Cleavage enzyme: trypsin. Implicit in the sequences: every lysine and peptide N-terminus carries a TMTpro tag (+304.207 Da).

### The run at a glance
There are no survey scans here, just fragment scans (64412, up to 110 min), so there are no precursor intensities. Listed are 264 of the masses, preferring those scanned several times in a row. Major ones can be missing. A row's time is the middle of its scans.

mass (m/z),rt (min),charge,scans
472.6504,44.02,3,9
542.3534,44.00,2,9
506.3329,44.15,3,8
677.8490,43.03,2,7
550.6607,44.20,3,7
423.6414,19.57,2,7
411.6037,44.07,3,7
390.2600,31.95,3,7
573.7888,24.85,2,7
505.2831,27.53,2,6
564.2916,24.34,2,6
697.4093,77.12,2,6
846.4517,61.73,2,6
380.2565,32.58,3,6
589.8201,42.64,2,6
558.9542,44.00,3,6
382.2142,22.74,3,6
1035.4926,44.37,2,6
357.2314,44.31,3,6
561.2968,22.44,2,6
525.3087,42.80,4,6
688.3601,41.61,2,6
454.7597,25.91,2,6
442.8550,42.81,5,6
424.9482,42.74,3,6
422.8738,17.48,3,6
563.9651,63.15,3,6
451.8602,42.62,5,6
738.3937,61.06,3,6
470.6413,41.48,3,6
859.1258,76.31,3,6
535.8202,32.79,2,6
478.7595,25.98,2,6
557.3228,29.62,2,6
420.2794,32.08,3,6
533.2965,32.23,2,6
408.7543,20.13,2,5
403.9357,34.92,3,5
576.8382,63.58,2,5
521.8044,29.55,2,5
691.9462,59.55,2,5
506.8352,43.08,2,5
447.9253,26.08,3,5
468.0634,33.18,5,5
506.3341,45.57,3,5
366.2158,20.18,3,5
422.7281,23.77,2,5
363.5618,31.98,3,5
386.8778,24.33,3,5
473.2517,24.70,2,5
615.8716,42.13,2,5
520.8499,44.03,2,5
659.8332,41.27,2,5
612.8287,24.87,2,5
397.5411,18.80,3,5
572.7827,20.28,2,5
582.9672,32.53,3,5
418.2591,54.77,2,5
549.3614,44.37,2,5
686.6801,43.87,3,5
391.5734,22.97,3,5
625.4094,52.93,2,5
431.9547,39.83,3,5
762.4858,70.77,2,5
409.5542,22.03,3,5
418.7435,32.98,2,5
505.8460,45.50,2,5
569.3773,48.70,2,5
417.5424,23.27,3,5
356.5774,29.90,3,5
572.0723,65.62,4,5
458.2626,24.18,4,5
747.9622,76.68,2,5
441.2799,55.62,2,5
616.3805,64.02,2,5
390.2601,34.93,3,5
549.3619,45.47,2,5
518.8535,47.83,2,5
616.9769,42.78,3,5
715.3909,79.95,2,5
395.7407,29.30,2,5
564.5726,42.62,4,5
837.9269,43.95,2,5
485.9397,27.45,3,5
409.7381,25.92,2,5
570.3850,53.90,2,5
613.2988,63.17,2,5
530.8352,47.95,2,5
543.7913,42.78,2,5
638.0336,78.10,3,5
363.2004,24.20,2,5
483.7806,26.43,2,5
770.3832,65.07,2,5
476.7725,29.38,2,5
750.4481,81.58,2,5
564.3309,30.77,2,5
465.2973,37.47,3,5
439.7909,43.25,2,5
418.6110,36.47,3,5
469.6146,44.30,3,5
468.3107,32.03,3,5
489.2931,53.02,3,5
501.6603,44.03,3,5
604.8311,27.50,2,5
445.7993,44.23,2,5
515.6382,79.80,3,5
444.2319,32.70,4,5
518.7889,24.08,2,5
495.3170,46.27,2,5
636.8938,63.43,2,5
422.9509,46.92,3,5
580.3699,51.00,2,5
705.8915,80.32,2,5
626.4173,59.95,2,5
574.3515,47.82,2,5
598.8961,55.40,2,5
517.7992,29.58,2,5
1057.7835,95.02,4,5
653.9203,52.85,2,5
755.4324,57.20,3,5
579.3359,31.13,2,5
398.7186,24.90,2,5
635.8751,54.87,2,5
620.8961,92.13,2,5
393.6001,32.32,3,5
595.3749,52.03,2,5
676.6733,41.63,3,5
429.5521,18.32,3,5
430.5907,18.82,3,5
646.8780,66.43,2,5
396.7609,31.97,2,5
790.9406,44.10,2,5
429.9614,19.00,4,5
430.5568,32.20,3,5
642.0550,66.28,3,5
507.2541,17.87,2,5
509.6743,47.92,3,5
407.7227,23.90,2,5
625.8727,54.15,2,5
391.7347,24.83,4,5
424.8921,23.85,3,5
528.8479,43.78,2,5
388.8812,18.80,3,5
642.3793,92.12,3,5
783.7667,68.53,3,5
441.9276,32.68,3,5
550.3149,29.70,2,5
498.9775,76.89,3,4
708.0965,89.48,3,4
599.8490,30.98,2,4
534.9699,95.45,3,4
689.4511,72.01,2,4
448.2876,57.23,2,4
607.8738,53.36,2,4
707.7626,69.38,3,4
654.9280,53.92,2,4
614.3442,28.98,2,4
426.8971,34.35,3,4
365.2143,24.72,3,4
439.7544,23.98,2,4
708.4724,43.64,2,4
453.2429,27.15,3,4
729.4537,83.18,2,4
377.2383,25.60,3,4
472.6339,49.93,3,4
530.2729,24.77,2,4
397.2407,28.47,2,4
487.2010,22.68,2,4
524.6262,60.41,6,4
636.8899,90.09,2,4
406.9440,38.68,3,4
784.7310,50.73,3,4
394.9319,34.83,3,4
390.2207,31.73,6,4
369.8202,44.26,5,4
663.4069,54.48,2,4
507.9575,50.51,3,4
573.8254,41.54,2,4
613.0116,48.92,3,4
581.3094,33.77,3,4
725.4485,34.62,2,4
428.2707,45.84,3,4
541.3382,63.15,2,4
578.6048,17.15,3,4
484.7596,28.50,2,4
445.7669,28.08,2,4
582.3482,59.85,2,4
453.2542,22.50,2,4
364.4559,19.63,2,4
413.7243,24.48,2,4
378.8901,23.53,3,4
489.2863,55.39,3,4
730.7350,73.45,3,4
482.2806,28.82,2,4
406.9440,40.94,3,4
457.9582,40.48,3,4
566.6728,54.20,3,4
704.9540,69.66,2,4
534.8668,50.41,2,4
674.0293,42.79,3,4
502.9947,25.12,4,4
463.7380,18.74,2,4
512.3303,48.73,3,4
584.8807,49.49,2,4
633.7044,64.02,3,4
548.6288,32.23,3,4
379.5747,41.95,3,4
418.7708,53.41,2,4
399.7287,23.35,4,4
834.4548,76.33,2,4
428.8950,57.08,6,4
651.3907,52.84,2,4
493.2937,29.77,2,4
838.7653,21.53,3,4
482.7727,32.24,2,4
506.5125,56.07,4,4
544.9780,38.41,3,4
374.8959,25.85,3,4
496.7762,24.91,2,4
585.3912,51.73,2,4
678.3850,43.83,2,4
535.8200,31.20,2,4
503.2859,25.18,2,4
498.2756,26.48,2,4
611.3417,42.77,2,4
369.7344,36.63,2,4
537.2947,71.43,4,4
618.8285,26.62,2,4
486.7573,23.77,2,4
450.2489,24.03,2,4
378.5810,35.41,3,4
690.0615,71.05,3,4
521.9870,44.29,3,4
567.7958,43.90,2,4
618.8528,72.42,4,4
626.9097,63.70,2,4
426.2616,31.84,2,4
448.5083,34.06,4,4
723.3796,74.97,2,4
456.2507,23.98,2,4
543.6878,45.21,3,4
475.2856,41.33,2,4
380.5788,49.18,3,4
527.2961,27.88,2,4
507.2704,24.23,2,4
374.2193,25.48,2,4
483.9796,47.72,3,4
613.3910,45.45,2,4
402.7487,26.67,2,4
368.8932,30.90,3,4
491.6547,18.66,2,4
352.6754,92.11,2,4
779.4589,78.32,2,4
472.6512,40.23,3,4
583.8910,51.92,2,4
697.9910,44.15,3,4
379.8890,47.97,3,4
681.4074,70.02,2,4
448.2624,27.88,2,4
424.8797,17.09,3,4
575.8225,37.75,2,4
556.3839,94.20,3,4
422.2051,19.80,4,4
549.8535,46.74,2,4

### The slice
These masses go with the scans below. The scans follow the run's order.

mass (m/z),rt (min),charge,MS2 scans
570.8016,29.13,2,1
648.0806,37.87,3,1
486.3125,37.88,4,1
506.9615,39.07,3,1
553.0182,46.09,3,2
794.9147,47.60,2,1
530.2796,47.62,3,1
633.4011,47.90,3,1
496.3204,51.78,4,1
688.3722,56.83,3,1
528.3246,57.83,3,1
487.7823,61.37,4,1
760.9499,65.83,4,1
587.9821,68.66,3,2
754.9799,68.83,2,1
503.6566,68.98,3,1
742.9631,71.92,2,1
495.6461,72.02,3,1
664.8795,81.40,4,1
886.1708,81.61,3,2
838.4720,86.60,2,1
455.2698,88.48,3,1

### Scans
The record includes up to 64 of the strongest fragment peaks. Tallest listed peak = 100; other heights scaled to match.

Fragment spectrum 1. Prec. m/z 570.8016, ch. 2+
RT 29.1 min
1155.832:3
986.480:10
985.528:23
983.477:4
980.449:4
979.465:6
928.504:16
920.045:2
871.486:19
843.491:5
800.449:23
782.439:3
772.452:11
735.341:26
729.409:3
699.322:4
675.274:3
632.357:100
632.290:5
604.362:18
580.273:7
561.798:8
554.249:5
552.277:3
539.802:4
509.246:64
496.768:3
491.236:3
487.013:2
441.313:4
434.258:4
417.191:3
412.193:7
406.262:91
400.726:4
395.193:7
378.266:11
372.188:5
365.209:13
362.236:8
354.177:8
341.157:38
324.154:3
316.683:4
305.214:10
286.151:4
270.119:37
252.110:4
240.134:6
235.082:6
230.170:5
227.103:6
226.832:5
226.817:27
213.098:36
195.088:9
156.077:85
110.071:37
Possible identities:
1. TPEPAAGGH | 99%
Explained peaks:
- 110.071: imm H
- 156.077: y1
- 195.088: y2-H2O
- 213.098: y2
- 227.103: int PE
- 240.134: int PAA
- 252.110: y3-H2O
- 270.119: y3
- 305.214: tag ion
- 324.154: int PEP
- 341.157: y4
- 354.177: int PAAGG
- 378.266: a1
- 395.193: int PEPA
- 406.262: b1
- 412.193: y5
- 509.246: y6
- 561.798: precursor-H2O²⁺
- 604.362: a3
- 632.357: b3
- 729.409: b4
- 735.341: y8
- 772.452: a5
- 782.439: b5-H2O
- 800.449: b5
- 843.491: a6
- 871.486: b6
- 928.504: b7
- 985.528: b8

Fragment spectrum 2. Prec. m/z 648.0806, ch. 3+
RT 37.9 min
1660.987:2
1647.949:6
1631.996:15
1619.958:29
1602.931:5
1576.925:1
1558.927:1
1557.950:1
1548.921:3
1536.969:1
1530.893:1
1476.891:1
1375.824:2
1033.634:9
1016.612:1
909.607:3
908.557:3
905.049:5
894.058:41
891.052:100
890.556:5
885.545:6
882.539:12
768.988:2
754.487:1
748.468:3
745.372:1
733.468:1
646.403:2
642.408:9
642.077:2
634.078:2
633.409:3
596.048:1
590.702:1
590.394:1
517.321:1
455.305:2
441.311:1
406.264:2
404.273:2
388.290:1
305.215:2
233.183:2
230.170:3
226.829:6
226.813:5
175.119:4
Possible identities:
1. TAKPETVKR | 75%
2. another sequence or form | 25%
Explained peaks:
- 175.119: y1
- 305.215: tag ion
- 404.273: y4²⁺
- 406.264: b1
- 455.305: b3²⁺
- 517.321: y6²⁺
- 590.394: y2-NH3
- 642.077: precursor-H2O³⁺
- 642.408: precursor-NH3³⁺
- 733.468: y7²⁺
- 768.988: y8²⁺
- 909.607: b3
- 1016.612: y6-NH3
- 1033.634: y6
- 1536.969: y8

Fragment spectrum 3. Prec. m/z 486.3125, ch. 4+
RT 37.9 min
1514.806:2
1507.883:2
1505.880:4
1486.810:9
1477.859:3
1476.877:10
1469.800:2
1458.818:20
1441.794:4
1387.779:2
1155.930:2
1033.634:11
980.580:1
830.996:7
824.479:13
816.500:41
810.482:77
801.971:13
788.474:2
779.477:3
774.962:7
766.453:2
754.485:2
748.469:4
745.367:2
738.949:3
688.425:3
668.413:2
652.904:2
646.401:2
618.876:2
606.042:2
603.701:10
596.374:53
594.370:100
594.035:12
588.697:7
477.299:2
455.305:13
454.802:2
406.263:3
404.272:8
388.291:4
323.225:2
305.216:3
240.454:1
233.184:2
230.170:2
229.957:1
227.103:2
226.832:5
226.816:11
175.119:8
Possible identities:
1. TAKPETVKR | 90%
Explained peaks:
- 175.119: y1
- 305.216: tag ion
- 404.272: y4²⁺
- 406.263: b1
- 455.305: b3²⁺
- 477.299: b2
- 618.876: b6²⁺
- 668.413: b7²⁺
- 1033.634: y6

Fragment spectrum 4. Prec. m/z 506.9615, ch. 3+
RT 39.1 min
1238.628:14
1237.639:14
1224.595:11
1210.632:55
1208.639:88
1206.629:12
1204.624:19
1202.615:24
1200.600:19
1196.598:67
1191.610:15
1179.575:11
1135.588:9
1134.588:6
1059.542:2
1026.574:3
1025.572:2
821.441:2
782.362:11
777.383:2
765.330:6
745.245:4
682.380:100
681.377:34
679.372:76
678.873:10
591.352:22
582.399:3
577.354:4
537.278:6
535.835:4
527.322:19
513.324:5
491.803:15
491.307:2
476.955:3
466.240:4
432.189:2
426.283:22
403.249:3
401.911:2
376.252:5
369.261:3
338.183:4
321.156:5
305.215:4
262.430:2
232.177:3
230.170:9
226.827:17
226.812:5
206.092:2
Possible identities:
1. KNMAQYR | 90%
Explained peaks:
- 305.215: tag ion
- 321.156: y2-NH3
- 338.183: y2
- 369.261: b1²⁺
- 426.283: b2²⁺
- 466.240: y3
- 491.803: b3²⁺
- 527.322: b4²⁺
- 537.278: y4
- 591.352: b5²⁺
- 765.330: y6-NH3
- 782.362: y6

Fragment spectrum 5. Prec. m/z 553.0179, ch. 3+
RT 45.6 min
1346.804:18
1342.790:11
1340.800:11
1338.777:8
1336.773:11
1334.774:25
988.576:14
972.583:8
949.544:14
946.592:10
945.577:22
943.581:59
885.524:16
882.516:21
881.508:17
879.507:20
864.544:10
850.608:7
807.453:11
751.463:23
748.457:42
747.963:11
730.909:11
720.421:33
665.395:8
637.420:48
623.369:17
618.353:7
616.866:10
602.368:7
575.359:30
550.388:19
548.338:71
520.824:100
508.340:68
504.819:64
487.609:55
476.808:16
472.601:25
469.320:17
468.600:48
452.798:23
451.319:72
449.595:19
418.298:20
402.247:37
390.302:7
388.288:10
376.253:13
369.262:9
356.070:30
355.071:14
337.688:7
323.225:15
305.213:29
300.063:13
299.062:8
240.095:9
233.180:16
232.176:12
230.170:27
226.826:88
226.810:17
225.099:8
Possible identities:
1. IKSPN[Deamidated]GK | 99%
Explained peaks:
- 305.213: tag ion
- 390.302: a1
- 418.298: b1
- 451.319: y1
- 469.320: b3²⁺
- 508.340: y2
- 575.359: b5²⁺
- 623.369: y3
- 720.421: y4
- 807.453: y5
- 850.608: b2

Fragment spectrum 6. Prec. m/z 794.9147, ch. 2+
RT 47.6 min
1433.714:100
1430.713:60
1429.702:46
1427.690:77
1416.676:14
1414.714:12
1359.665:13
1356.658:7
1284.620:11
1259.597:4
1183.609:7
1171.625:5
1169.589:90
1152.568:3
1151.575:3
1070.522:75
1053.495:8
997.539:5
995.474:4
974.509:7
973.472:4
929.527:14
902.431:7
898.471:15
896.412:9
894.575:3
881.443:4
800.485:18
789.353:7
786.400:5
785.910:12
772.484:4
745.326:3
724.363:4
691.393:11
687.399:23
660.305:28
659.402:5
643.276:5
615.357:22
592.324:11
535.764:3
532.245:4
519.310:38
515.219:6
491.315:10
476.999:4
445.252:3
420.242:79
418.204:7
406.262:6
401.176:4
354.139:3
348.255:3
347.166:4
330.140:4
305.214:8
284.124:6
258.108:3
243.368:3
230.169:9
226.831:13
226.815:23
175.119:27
Possible identities:
1. DVPAIEQNAGDR | 99%
Explained peaks:
- 175.119: y1
- 258.108: int EQ
- 305.214: tag ion
- 330.140: y3-NH3
- 347.166: y3
- 401.176: y4-NH3
- 418.204: y4
- 420.242: b1
- 491.315: a2
- 515.219: y5-NH3
- 519.310: b2
- 532.245: y5
- 535.764: y10²⁺
- 643.276: y6-NH3
- 659.402: a4
- 660.305: y6
- 687.399: b4
- 772.484: a5
- 785.910: precursor-H2O²⁺
- 786.400: precursor-NH3²⁺
- 789.353: y7
- 800.485: b5
- 902.431: y8
- 929.527: b6
- 973.472: y9
- 1053.495: y10-NH3
- 1070.522: y10
- 1151.575: y11-H2O
- 1152.568: y11-NH3
- 1169.589: y11
- 1171.625: b8
- 1414.714: b11
Probably mixed in: TGEVPADVAAQAR/2 at m/z 794.93, with y4 445.252, b3 592.324, y6 615.357, b4 691.393, y9 898.471, b7 974.509, y10 997.539, y12 1183.609

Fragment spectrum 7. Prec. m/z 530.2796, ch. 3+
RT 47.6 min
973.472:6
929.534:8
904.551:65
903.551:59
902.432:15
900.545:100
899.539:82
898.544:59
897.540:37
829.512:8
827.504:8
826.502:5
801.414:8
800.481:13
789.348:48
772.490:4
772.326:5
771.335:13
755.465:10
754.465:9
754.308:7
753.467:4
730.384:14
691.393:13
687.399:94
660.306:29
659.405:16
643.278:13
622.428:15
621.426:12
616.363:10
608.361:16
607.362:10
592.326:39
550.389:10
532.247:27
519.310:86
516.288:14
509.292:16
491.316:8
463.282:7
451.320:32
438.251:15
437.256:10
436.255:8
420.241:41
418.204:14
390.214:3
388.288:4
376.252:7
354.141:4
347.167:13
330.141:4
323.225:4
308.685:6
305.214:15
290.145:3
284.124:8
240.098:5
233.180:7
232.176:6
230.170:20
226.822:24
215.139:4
The same neutral mass as scan 6, at another charge and at about the same time. Shared peaks include that scan's b6, y3, y4, y5, y6, y7, y8 and y9.
Possible identities:
1. DVPAIEQNAGDR | 99%
Explained peaks:
- 290.145: y2
- 305.214: tag ion
- 330.141: y3-NH3
- 347.167: y3
- 418.204: y4
- 420.241: b1
- 491.316: a2
- 519.310: b2
- 532.247: y5
- 616.363: b3
- 643.278: y6-NH3
- 659.405: a4
- 660.306: y6
- 687.399: b4
- 771.335: y7-H2O
- 772.326: y7-NH3
- 772.490: a5
- 789.348: y7
- 800.481: b5
- 902.432: y8
- 929.534: b6
- 973.472: y9
Probably mixed in: TGEVPADVAAQAR/3 at m/z 530.29, with b2 463.282, y5 516.288, b3 592.326, b4 691.393, y7 730.384

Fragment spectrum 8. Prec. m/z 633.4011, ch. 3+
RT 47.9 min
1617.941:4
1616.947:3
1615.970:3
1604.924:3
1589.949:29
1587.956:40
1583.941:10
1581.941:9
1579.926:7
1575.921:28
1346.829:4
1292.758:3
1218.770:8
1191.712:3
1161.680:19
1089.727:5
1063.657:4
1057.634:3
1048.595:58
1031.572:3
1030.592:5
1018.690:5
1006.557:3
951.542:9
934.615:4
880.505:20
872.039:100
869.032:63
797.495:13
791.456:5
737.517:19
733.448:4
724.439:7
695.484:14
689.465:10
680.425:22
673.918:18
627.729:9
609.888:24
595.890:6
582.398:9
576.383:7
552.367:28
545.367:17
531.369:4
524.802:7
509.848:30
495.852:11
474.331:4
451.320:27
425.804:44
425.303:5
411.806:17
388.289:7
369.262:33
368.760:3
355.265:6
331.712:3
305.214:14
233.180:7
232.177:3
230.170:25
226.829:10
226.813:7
Possible identities:
1. KLPAAEQTK | 99%
Explained peaks:
- 305.214: tag ion
- 331.712: y3-H2O²⁺
- 369.262: b1²⁺
- 425.804: b2²⁺
- 451.320: y1
- 474.331: b3²⁺
- 509.848: b4²⁺
- 524.802: y7²⁺
- 545.367: b5²⁺
- 552.367: y2
- 609.888: b6²⁺
- 627.729: precursor-NH3³⁺
- 673.918: b7²⁺
- 680.425: y3
- 724.439: b8²⁺
- 737.517: b1
- 791.456: y4-H2O
- 880.505: y5
- 951.542: y6
- 1018.690: b4
- 1030.592: y7-H2O
- 1031.572: y7-NH3
- 1048.595: y7
- 1089.727: b5
- 1161.680: y8
- 1218.770: b6
- 1346.829: b7

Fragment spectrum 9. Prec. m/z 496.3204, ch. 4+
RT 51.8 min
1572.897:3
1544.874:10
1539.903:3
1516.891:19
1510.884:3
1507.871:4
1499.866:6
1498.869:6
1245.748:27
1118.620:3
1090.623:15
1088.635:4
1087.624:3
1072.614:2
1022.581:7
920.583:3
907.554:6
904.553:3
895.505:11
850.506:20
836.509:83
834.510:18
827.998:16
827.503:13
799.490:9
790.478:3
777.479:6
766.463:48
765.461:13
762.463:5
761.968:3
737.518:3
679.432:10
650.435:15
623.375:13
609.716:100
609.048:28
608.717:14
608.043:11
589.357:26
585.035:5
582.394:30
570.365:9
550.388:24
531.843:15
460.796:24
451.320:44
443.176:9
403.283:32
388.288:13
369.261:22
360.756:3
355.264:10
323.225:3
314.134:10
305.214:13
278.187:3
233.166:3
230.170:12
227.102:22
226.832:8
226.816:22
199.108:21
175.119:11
Possible identities:
1. KPLDDVKVR | 99%
Explained peaks:
- 175.119: y1
- 305.214: tag ion
- 369.261: b1²⁺
- 403.283: y4²⁺
- 460.796: y5²⁺
- 531.843: b4²⁺
- 570.365: b7³⁺
- 589.357: b5²⁺
- 623.375: y8²⁺
- 737.518: b1
- 920.583: y5
- 1245.748: y8

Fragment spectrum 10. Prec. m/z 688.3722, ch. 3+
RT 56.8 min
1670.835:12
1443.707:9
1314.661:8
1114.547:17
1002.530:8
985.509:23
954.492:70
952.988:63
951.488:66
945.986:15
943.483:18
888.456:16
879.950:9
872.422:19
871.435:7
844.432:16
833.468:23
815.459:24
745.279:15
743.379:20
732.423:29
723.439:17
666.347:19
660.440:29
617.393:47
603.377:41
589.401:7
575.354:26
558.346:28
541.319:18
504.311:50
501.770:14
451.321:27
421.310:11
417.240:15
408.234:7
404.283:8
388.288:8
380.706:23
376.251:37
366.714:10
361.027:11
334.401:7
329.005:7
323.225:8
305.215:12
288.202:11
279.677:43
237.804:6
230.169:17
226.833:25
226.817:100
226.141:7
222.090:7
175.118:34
Possible identities:
1. AGAVETVELESDNRIR | 99%
Explained peaks:
- 175.118: y1
- 279.677: y4²⁺
- 288.202: y2
- 305.215: tag ion
- 376.251: b1
- 380.706: y6²⁺
- 501.770: y8²⁺
- 504.311: b3
- 541.319: y4-NH3
- 558.346: y4
- 603.377: b4
- 666.347: y11²⁺
- 732.423: b5
- 743.379: y6-NH3
- 815.459: b6-H2O
- 833.468: b6
- 844.432: y15²⁺
- 871.435: y7-H2O
- 872.422: y7-NH3
- 879.950: b14-NH3²⁺
- 888.456: b14²⁺
- 985.509: y8-NH3
- 1002.530: y8
- 1114.547: y9-NH3
- 1314.661: y11-NH3
- 1443.707: y12-NH3
- 1670.835: y15-NH3

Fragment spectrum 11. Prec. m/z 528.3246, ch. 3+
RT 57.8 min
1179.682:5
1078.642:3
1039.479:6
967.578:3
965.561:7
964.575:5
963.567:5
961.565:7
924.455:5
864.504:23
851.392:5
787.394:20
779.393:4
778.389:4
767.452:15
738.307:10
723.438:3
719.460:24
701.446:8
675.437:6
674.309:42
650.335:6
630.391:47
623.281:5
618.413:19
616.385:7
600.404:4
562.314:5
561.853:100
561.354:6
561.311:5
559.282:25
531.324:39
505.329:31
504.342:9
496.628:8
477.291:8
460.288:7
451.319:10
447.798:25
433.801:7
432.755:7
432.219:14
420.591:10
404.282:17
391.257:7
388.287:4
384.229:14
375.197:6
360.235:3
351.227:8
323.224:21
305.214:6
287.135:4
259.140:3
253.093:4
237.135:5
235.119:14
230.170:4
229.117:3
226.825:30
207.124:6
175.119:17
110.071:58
Possible identities:
1. VTITPHVAAITR | 99%
Explained peaks:
- 110.071: imm H
- 175.119: y1
- 207.124: int PH-CO
- 235.119: int PH
- 237.135: int HV
- 259.140: y2-NH3
- 305.214: tag ion
- 384.229: y7²⁺
- 404.282: b1
- 432.755: y8²⁺
- 460.288: y4
- 477.291: b6²⁺
- 505.329: b2
- 531.324: y5
- 600.404: b3-H2O
- 618.413: b3
- 630.391: y6
- 701.446: b4-H2O
- 719.460: b4
- 767.452: y7
- 864.504: y8
- 1078.642: y10
- 1179.682: y11

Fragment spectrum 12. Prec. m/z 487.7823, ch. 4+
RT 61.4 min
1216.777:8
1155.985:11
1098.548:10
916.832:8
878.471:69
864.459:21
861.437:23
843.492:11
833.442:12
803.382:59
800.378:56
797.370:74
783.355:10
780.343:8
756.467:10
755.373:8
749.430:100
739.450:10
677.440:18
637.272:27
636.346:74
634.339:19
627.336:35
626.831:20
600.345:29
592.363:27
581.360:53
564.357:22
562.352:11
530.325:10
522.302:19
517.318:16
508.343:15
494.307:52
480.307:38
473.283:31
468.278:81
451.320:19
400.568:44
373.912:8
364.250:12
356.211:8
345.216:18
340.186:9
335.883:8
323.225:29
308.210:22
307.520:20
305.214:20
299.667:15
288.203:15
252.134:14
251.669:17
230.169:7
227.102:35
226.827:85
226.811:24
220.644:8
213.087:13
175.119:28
Possible identities:
1. RLIYHPDINYALR | 98%
Explained peaks:
- 175.119: y1
- 288.203: y2
- 305.214: tag ion
- 400.568: b7³⁺
- 494.307: b5²⁺
- 522.302: y4
- 600.345: b7²⁺
- 636.346: y5
- 749.430: y6
- 864.459: y7

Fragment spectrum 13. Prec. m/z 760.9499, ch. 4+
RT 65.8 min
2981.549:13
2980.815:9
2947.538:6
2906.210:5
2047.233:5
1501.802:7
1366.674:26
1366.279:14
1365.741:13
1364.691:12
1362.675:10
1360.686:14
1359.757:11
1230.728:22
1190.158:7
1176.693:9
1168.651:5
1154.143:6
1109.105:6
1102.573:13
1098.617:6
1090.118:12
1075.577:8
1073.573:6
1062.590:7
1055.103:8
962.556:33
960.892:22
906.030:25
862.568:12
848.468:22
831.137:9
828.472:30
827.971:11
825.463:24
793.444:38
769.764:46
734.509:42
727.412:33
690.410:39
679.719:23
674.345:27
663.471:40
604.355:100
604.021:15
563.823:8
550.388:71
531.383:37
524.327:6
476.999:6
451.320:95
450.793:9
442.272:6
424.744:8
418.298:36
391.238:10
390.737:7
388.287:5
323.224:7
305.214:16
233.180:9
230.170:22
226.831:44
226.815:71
Possible identities:
1. KYFESKDPEAAQALVK | 99%
Explained peaks:
- 305.214: tag ion
- 450.793: b2²⁺
- 451.320: y1
- 524.327: b3²⁺
- 550.388: y2
- 604.355: b7³⁺
- 663.471: y3
- 679.719: b9³⁺
- 734.509: y4
- 769.764: b12³⁺
- 793.444: b13³⁺
- 831.137: b14³⁺
- 862.568: y5
- 906.030: b7²⁺
- 1062.590: y14-NH3²⁺
- 1090.118: b11²⁺
- 1154.143: b12²⁺
- 1176.693: b4
- 1230.728: y9

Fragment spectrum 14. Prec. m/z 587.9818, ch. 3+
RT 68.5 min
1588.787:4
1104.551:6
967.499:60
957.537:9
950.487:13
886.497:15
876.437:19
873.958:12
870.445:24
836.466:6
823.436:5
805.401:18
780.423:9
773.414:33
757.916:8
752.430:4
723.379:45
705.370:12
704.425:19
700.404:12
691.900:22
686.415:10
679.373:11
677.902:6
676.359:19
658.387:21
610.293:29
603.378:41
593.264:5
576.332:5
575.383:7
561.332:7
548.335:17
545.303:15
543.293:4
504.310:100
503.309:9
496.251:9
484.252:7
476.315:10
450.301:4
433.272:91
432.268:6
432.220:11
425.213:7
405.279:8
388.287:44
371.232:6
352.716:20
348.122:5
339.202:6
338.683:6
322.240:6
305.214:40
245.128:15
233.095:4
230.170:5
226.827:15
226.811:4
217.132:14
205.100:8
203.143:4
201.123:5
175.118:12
Possible identities:
1. QQDEALDLLQER | 99%
Explained peaks:
- 175.118: y1
- 305.214: tag ion
- 405.279: a1
- 432.220: y3
- 433.272: b1
- 545.303: y4
- 561.332: b2
- 658.387: y5
- 676.359: b3
- 773.414: y6
- 805.401: b4
- 876.437: b5
- 886.497: y7
- 957.537: y8
- 1104.551: b7

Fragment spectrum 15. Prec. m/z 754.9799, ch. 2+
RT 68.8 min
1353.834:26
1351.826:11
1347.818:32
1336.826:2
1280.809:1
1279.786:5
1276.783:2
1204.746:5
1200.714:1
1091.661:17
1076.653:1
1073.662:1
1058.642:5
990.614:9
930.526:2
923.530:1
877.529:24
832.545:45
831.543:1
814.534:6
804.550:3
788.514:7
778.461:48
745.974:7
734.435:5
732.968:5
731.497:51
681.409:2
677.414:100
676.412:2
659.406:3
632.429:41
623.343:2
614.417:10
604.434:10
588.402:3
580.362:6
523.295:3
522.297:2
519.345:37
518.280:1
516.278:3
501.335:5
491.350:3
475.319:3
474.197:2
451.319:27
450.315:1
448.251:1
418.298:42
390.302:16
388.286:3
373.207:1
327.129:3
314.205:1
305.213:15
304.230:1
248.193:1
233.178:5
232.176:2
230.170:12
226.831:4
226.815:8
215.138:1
Possible identities:
1. LTIVTPEK | 99%
Explained peaks:
- 215.138: int TI
- 305.213: tag ion
- 314.205: int TIV
- 390.302: a1
- 418.298: b1
- 451.319: y1
- 491.350: a2
- 501.335: b2-H2O
- 519.345: b2
- 580.362: y2
- 604.434: a3
- 614.417: b3-H2O
- 632.429: b3
- 659.406: y3-H2O
- 677.414: y3
- 731.497: b4
- 745.974: precursor-H2O²⁺
- 778.461: y4
- 804.550: a5
- 814.534: b5-H2O
- 832.545: b5
- 877.529: y5
- 990.614: y6
- 1058.642: b7
- 1091.661: y7

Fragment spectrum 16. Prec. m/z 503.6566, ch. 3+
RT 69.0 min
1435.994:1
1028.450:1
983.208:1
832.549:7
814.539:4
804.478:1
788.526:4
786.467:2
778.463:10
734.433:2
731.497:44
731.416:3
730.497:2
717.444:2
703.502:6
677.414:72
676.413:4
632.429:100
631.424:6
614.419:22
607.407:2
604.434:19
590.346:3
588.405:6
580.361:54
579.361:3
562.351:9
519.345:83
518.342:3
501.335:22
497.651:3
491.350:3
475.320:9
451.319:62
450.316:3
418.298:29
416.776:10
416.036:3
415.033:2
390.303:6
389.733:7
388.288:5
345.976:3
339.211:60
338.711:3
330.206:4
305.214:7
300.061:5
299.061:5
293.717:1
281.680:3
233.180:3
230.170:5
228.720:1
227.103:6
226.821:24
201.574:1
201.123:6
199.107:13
Same neutral mass as scan 15, at another charge and at about the same time. Shared peaks include scan 15's b2, b3, b4, b5, y1, y2, y3 and y4.
Possible identities:
1. LTIVTPEK | 99%
Explained peaks:
- 199.107: int TP
- 201.123: int VT
- 227.103: int PE
- 281.680: y2-H2O²⁺
- 305.214: tag ion
- 330.206: y3-H2O²⁺
- 339.211: y3²⁺
- 389.733: y4²⁺
- 390.303: a1
- 418.298: b1
- 451.319: y1
- 491.350: a2
- 497.651: precursor-H2O³⁺
- 501.335: b2-H2O
- 519.345: b2
- 562.351: y2-H2O
- 580.361: y2
- 604.434: a3
- 614.419: b3-H2O
- 632.429: b3
- 677.414: y3
- 703.502: a4
- 731.497: b4
- 778.463: y4
- 814.539: b5-H2O
- 832.549: b5
Probably mixed in: AVLESVGVK/3 at m/z 503.99, with b2 475.320, b3 588.405, y3 607.407, b4 717.444, b5 804.478

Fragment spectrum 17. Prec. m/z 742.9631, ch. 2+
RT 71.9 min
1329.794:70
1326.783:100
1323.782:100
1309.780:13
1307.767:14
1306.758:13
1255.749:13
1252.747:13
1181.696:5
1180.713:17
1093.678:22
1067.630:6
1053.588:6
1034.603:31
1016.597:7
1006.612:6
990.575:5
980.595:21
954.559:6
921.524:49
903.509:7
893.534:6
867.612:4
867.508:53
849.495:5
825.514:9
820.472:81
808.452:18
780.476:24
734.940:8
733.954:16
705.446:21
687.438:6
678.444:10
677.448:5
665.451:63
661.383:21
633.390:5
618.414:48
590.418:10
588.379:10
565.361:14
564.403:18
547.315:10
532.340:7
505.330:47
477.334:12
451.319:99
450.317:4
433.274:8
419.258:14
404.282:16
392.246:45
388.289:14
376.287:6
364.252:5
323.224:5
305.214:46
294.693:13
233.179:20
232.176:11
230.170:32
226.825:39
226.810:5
Possible identities:
1. SLLSDTLK | 99%
Explained peaks:
- 305.214: tag ion
- 364.252: a1
- 392.246: b1
- 451.319: y1
- 477.334: a2
- 505.330: b2
- 564.403: y2
- 590.418: a3
- 618.414: b3
- 665.451: y3
- 677.448: a4
- 687.438: b4-H2O
- 705.446: b4
- 733.954: precursor-H2O²⁺
- 780.476: y4
- 820.472: b5
- 849.495: y5-H2O
- 867.508: y5
- 903.509: b6-H2O
- 921.524: b6
- 980.595: y6
- 1006.612: a7
- 1016.597: b7-H2O
- 1034.603: b7
- 1093.678: y7

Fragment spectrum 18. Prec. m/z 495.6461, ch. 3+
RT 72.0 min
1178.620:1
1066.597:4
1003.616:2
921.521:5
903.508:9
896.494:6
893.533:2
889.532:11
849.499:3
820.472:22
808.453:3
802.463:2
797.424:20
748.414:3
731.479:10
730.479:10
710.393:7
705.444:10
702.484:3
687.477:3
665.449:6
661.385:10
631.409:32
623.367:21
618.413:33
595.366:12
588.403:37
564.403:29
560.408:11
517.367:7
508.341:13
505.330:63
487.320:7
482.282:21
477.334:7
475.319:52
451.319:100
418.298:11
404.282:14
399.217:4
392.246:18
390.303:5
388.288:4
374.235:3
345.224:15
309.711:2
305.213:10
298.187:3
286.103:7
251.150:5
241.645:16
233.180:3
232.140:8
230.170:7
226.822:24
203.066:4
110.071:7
The same neutral mass as scan 17, in a different charge state and at about the same time. The peaks in common include scan 17's b2, b3, b4, b5, b6, y1, y2 and y3.
Possible identities:
1. SLLSDTLK | 99%
Explained peaks:
- 203.066: int SD
- 305.213: tag ion
- 392.246: b1
- 451.319: y1
- 477.334: a2
- 482.282: y6-NH3²⁺
- 487.320: b2-H2O
- 505.330: b2
- 564.403: y2
- 618.413: b3
- 665.449: y3
- 705.444: b4
- 802.463: b5-H2O
- 820.472: b5
- 849.499: y5-H2O
- 903.508: b6-H2O
- 921.521: b6

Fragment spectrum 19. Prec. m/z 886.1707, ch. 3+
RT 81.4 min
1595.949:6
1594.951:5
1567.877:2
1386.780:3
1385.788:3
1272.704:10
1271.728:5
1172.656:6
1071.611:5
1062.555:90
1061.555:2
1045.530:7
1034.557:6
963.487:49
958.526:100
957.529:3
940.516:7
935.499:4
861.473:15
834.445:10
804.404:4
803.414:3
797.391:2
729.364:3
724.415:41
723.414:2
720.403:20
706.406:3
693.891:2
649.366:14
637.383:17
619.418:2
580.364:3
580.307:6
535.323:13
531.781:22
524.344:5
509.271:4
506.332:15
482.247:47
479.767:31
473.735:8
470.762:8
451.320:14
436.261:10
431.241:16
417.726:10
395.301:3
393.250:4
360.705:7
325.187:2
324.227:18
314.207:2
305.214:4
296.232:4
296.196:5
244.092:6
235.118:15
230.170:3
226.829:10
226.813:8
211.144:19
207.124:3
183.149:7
Possible identities:
1. MVNANEVPLIVTIPHSGEK | 99%
Explained peaks:
- 183.149: int PL-CO
- 207.124: int PH-CO
- 211.144: int PL
- 235.118: int PH
- 244.092: int NE
- 296.196: int IVT-H2O
- 305.214: tag ion
- 314.207: int IVT
- 324.227: int PLI
- 431.241: y5²⁺
- 451.320: y1
- 470.762: y6-H2O²⁺
- 479.767: y6²⁺
- 524.344: int PLIVT
- 535.323: b2
- 580.364: y2
- 637.383: y3
- 649.366: b3
- 706.406: y4-H2O
- 720.403: b4
- 724.415: y4
- 834.445: b5
- 861.473: y5
- 935.499: a6
- 940.516: y6-H2O
- 958.526: y6
- 963.487: b6
- 1034.557: a7
- 1045.530: b7-NH3
- 1062.555: b7
- 1071.611: y7
- 1172.656: y8
- 1271.728: y9
- 1272.704: b9
- 1385.788: b10
- 1386.780: b10+i
- 1567.877: b12-H2O
- 1594.951: y12
- 1595.949: y12+i

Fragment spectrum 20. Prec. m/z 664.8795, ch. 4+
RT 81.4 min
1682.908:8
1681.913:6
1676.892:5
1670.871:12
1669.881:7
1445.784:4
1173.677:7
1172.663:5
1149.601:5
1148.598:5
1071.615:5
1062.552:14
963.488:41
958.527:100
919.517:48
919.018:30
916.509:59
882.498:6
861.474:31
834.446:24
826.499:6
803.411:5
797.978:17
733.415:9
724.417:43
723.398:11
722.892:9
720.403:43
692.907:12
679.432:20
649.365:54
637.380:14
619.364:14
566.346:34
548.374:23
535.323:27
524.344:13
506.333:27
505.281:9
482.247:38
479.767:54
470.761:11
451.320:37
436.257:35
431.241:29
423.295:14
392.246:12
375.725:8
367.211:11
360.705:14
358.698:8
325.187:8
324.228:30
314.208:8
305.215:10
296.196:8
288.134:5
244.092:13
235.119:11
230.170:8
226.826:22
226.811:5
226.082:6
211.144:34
The same neutral mass as scan 19, at another charge and at about the same time. Recurring here: that scan's y3, y4, y5, y5²⁺, y6, y6²⁺, y7 and y8.
Possible identities:
1. MVNANEVPLIVTIPHSGEK | 99%
Explained peaks:
- 211.144: int PL
- 226.082: int NE-H2O
- 235.119: int PH
- 244.092: int NE
- 296.196: int IVT-H2O
- 305.215: tag ion
- 314.208: int IVT
- 324.228: int PLI
- 423.295: int VPLI
- 431.241: y5²⁺
- 436.257: b1
- 451.320: y1
- 470.761: y6-H2O²⁺
- 479.767: y6²⁺
- 524.344: int PLIVT
- 535.323: b2
- 637.380: y3
- 649.365: b3
- 692.907: y10²⁺
- 720.403: b4
- 724.417: y4
- 797.978: y12²⁺
- 834.446: b5
- 861.474: y5
- 958.527: y6
- 963.488: b6
- 1062.552: b7
- 1071.615: y7
- 1172.663: y8

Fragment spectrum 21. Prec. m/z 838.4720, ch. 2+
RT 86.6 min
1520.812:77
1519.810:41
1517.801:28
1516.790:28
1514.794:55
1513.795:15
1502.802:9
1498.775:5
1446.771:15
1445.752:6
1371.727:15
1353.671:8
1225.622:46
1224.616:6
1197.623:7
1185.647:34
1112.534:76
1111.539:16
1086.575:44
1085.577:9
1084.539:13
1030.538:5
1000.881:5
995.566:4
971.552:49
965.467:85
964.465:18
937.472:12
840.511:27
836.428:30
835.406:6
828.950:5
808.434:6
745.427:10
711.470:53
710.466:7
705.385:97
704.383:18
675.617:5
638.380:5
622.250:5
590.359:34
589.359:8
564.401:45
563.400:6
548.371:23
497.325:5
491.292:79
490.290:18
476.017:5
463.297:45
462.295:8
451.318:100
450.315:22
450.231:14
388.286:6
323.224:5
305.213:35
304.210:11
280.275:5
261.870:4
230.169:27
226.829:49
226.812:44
Possible identities:
1. WVDMEFIK | 99%
Explained peaks:
- 305.213: tag ion
- 451.318: y1
- 463.297: a1
- 491.292: b1
- 564.401: y2
- 590.359: b2
- 705.385: b3
- 711.470: y3
- 808.434: a4
- 836.428: b4
- 840.511: y4
- 937.472: a5
- 965.467: b5
- 971.552: y5
- 1084.539: a6
- 1086.575: y6
- 1112.534: b6
- 1185.647: y7
- 1197.623: a7
- 1225.622: b7

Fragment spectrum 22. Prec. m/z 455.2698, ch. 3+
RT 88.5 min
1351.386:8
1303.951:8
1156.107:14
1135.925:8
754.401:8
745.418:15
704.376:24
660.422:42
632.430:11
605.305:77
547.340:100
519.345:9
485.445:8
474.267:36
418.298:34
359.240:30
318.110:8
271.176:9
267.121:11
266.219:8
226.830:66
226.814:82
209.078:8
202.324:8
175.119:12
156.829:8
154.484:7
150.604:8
Possible identities:
1. IEIVMDALR | 99%
Explained peaks:
- 175.119: y1
- 271.176: y2-NH3
- 318.110: int MDA
- 359.240: y3
- 418.298: b1
- 474.267: y4
- 519.345: a2
- 547.340: b2
- 605.305: y5
- 632.430: a3
- 660.422: b3
- 704.376: y6

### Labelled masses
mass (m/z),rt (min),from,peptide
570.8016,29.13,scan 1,TPEPAAGGH
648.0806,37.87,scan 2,TAKPETVKR (uncertain)
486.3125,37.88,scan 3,TAKPETVKR
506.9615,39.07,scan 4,KNMAQYR
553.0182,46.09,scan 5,IKSPN[Deamidated]GK
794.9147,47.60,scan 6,DVPAIEQNAGDR
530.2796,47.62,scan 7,DVPAIEQNAGDR
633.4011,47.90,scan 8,KLPAAEQTK
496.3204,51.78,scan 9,KPLDDVKVR
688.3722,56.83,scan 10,AGAVETVELESDNRIR
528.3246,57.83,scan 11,VTITPHVAAITR
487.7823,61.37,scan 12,RLIYHPDINYALR
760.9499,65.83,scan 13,KYFESKDPEAAQALVK
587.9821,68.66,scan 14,QQDEALDLLQER
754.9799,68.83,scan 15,LTIVTPEK
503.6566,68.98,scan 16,LTIVTPEK
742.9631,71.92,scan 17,SLLSDTLK
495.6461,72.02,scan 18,SLLSDTLK
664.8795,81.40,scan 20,MVNANEVPLIVTIPHSGEK
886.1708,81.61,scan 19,MVNANEVPLIVTIPHSGEK
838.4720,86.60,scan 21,WVDMEFIK
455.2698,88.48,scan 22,IEIVMDALR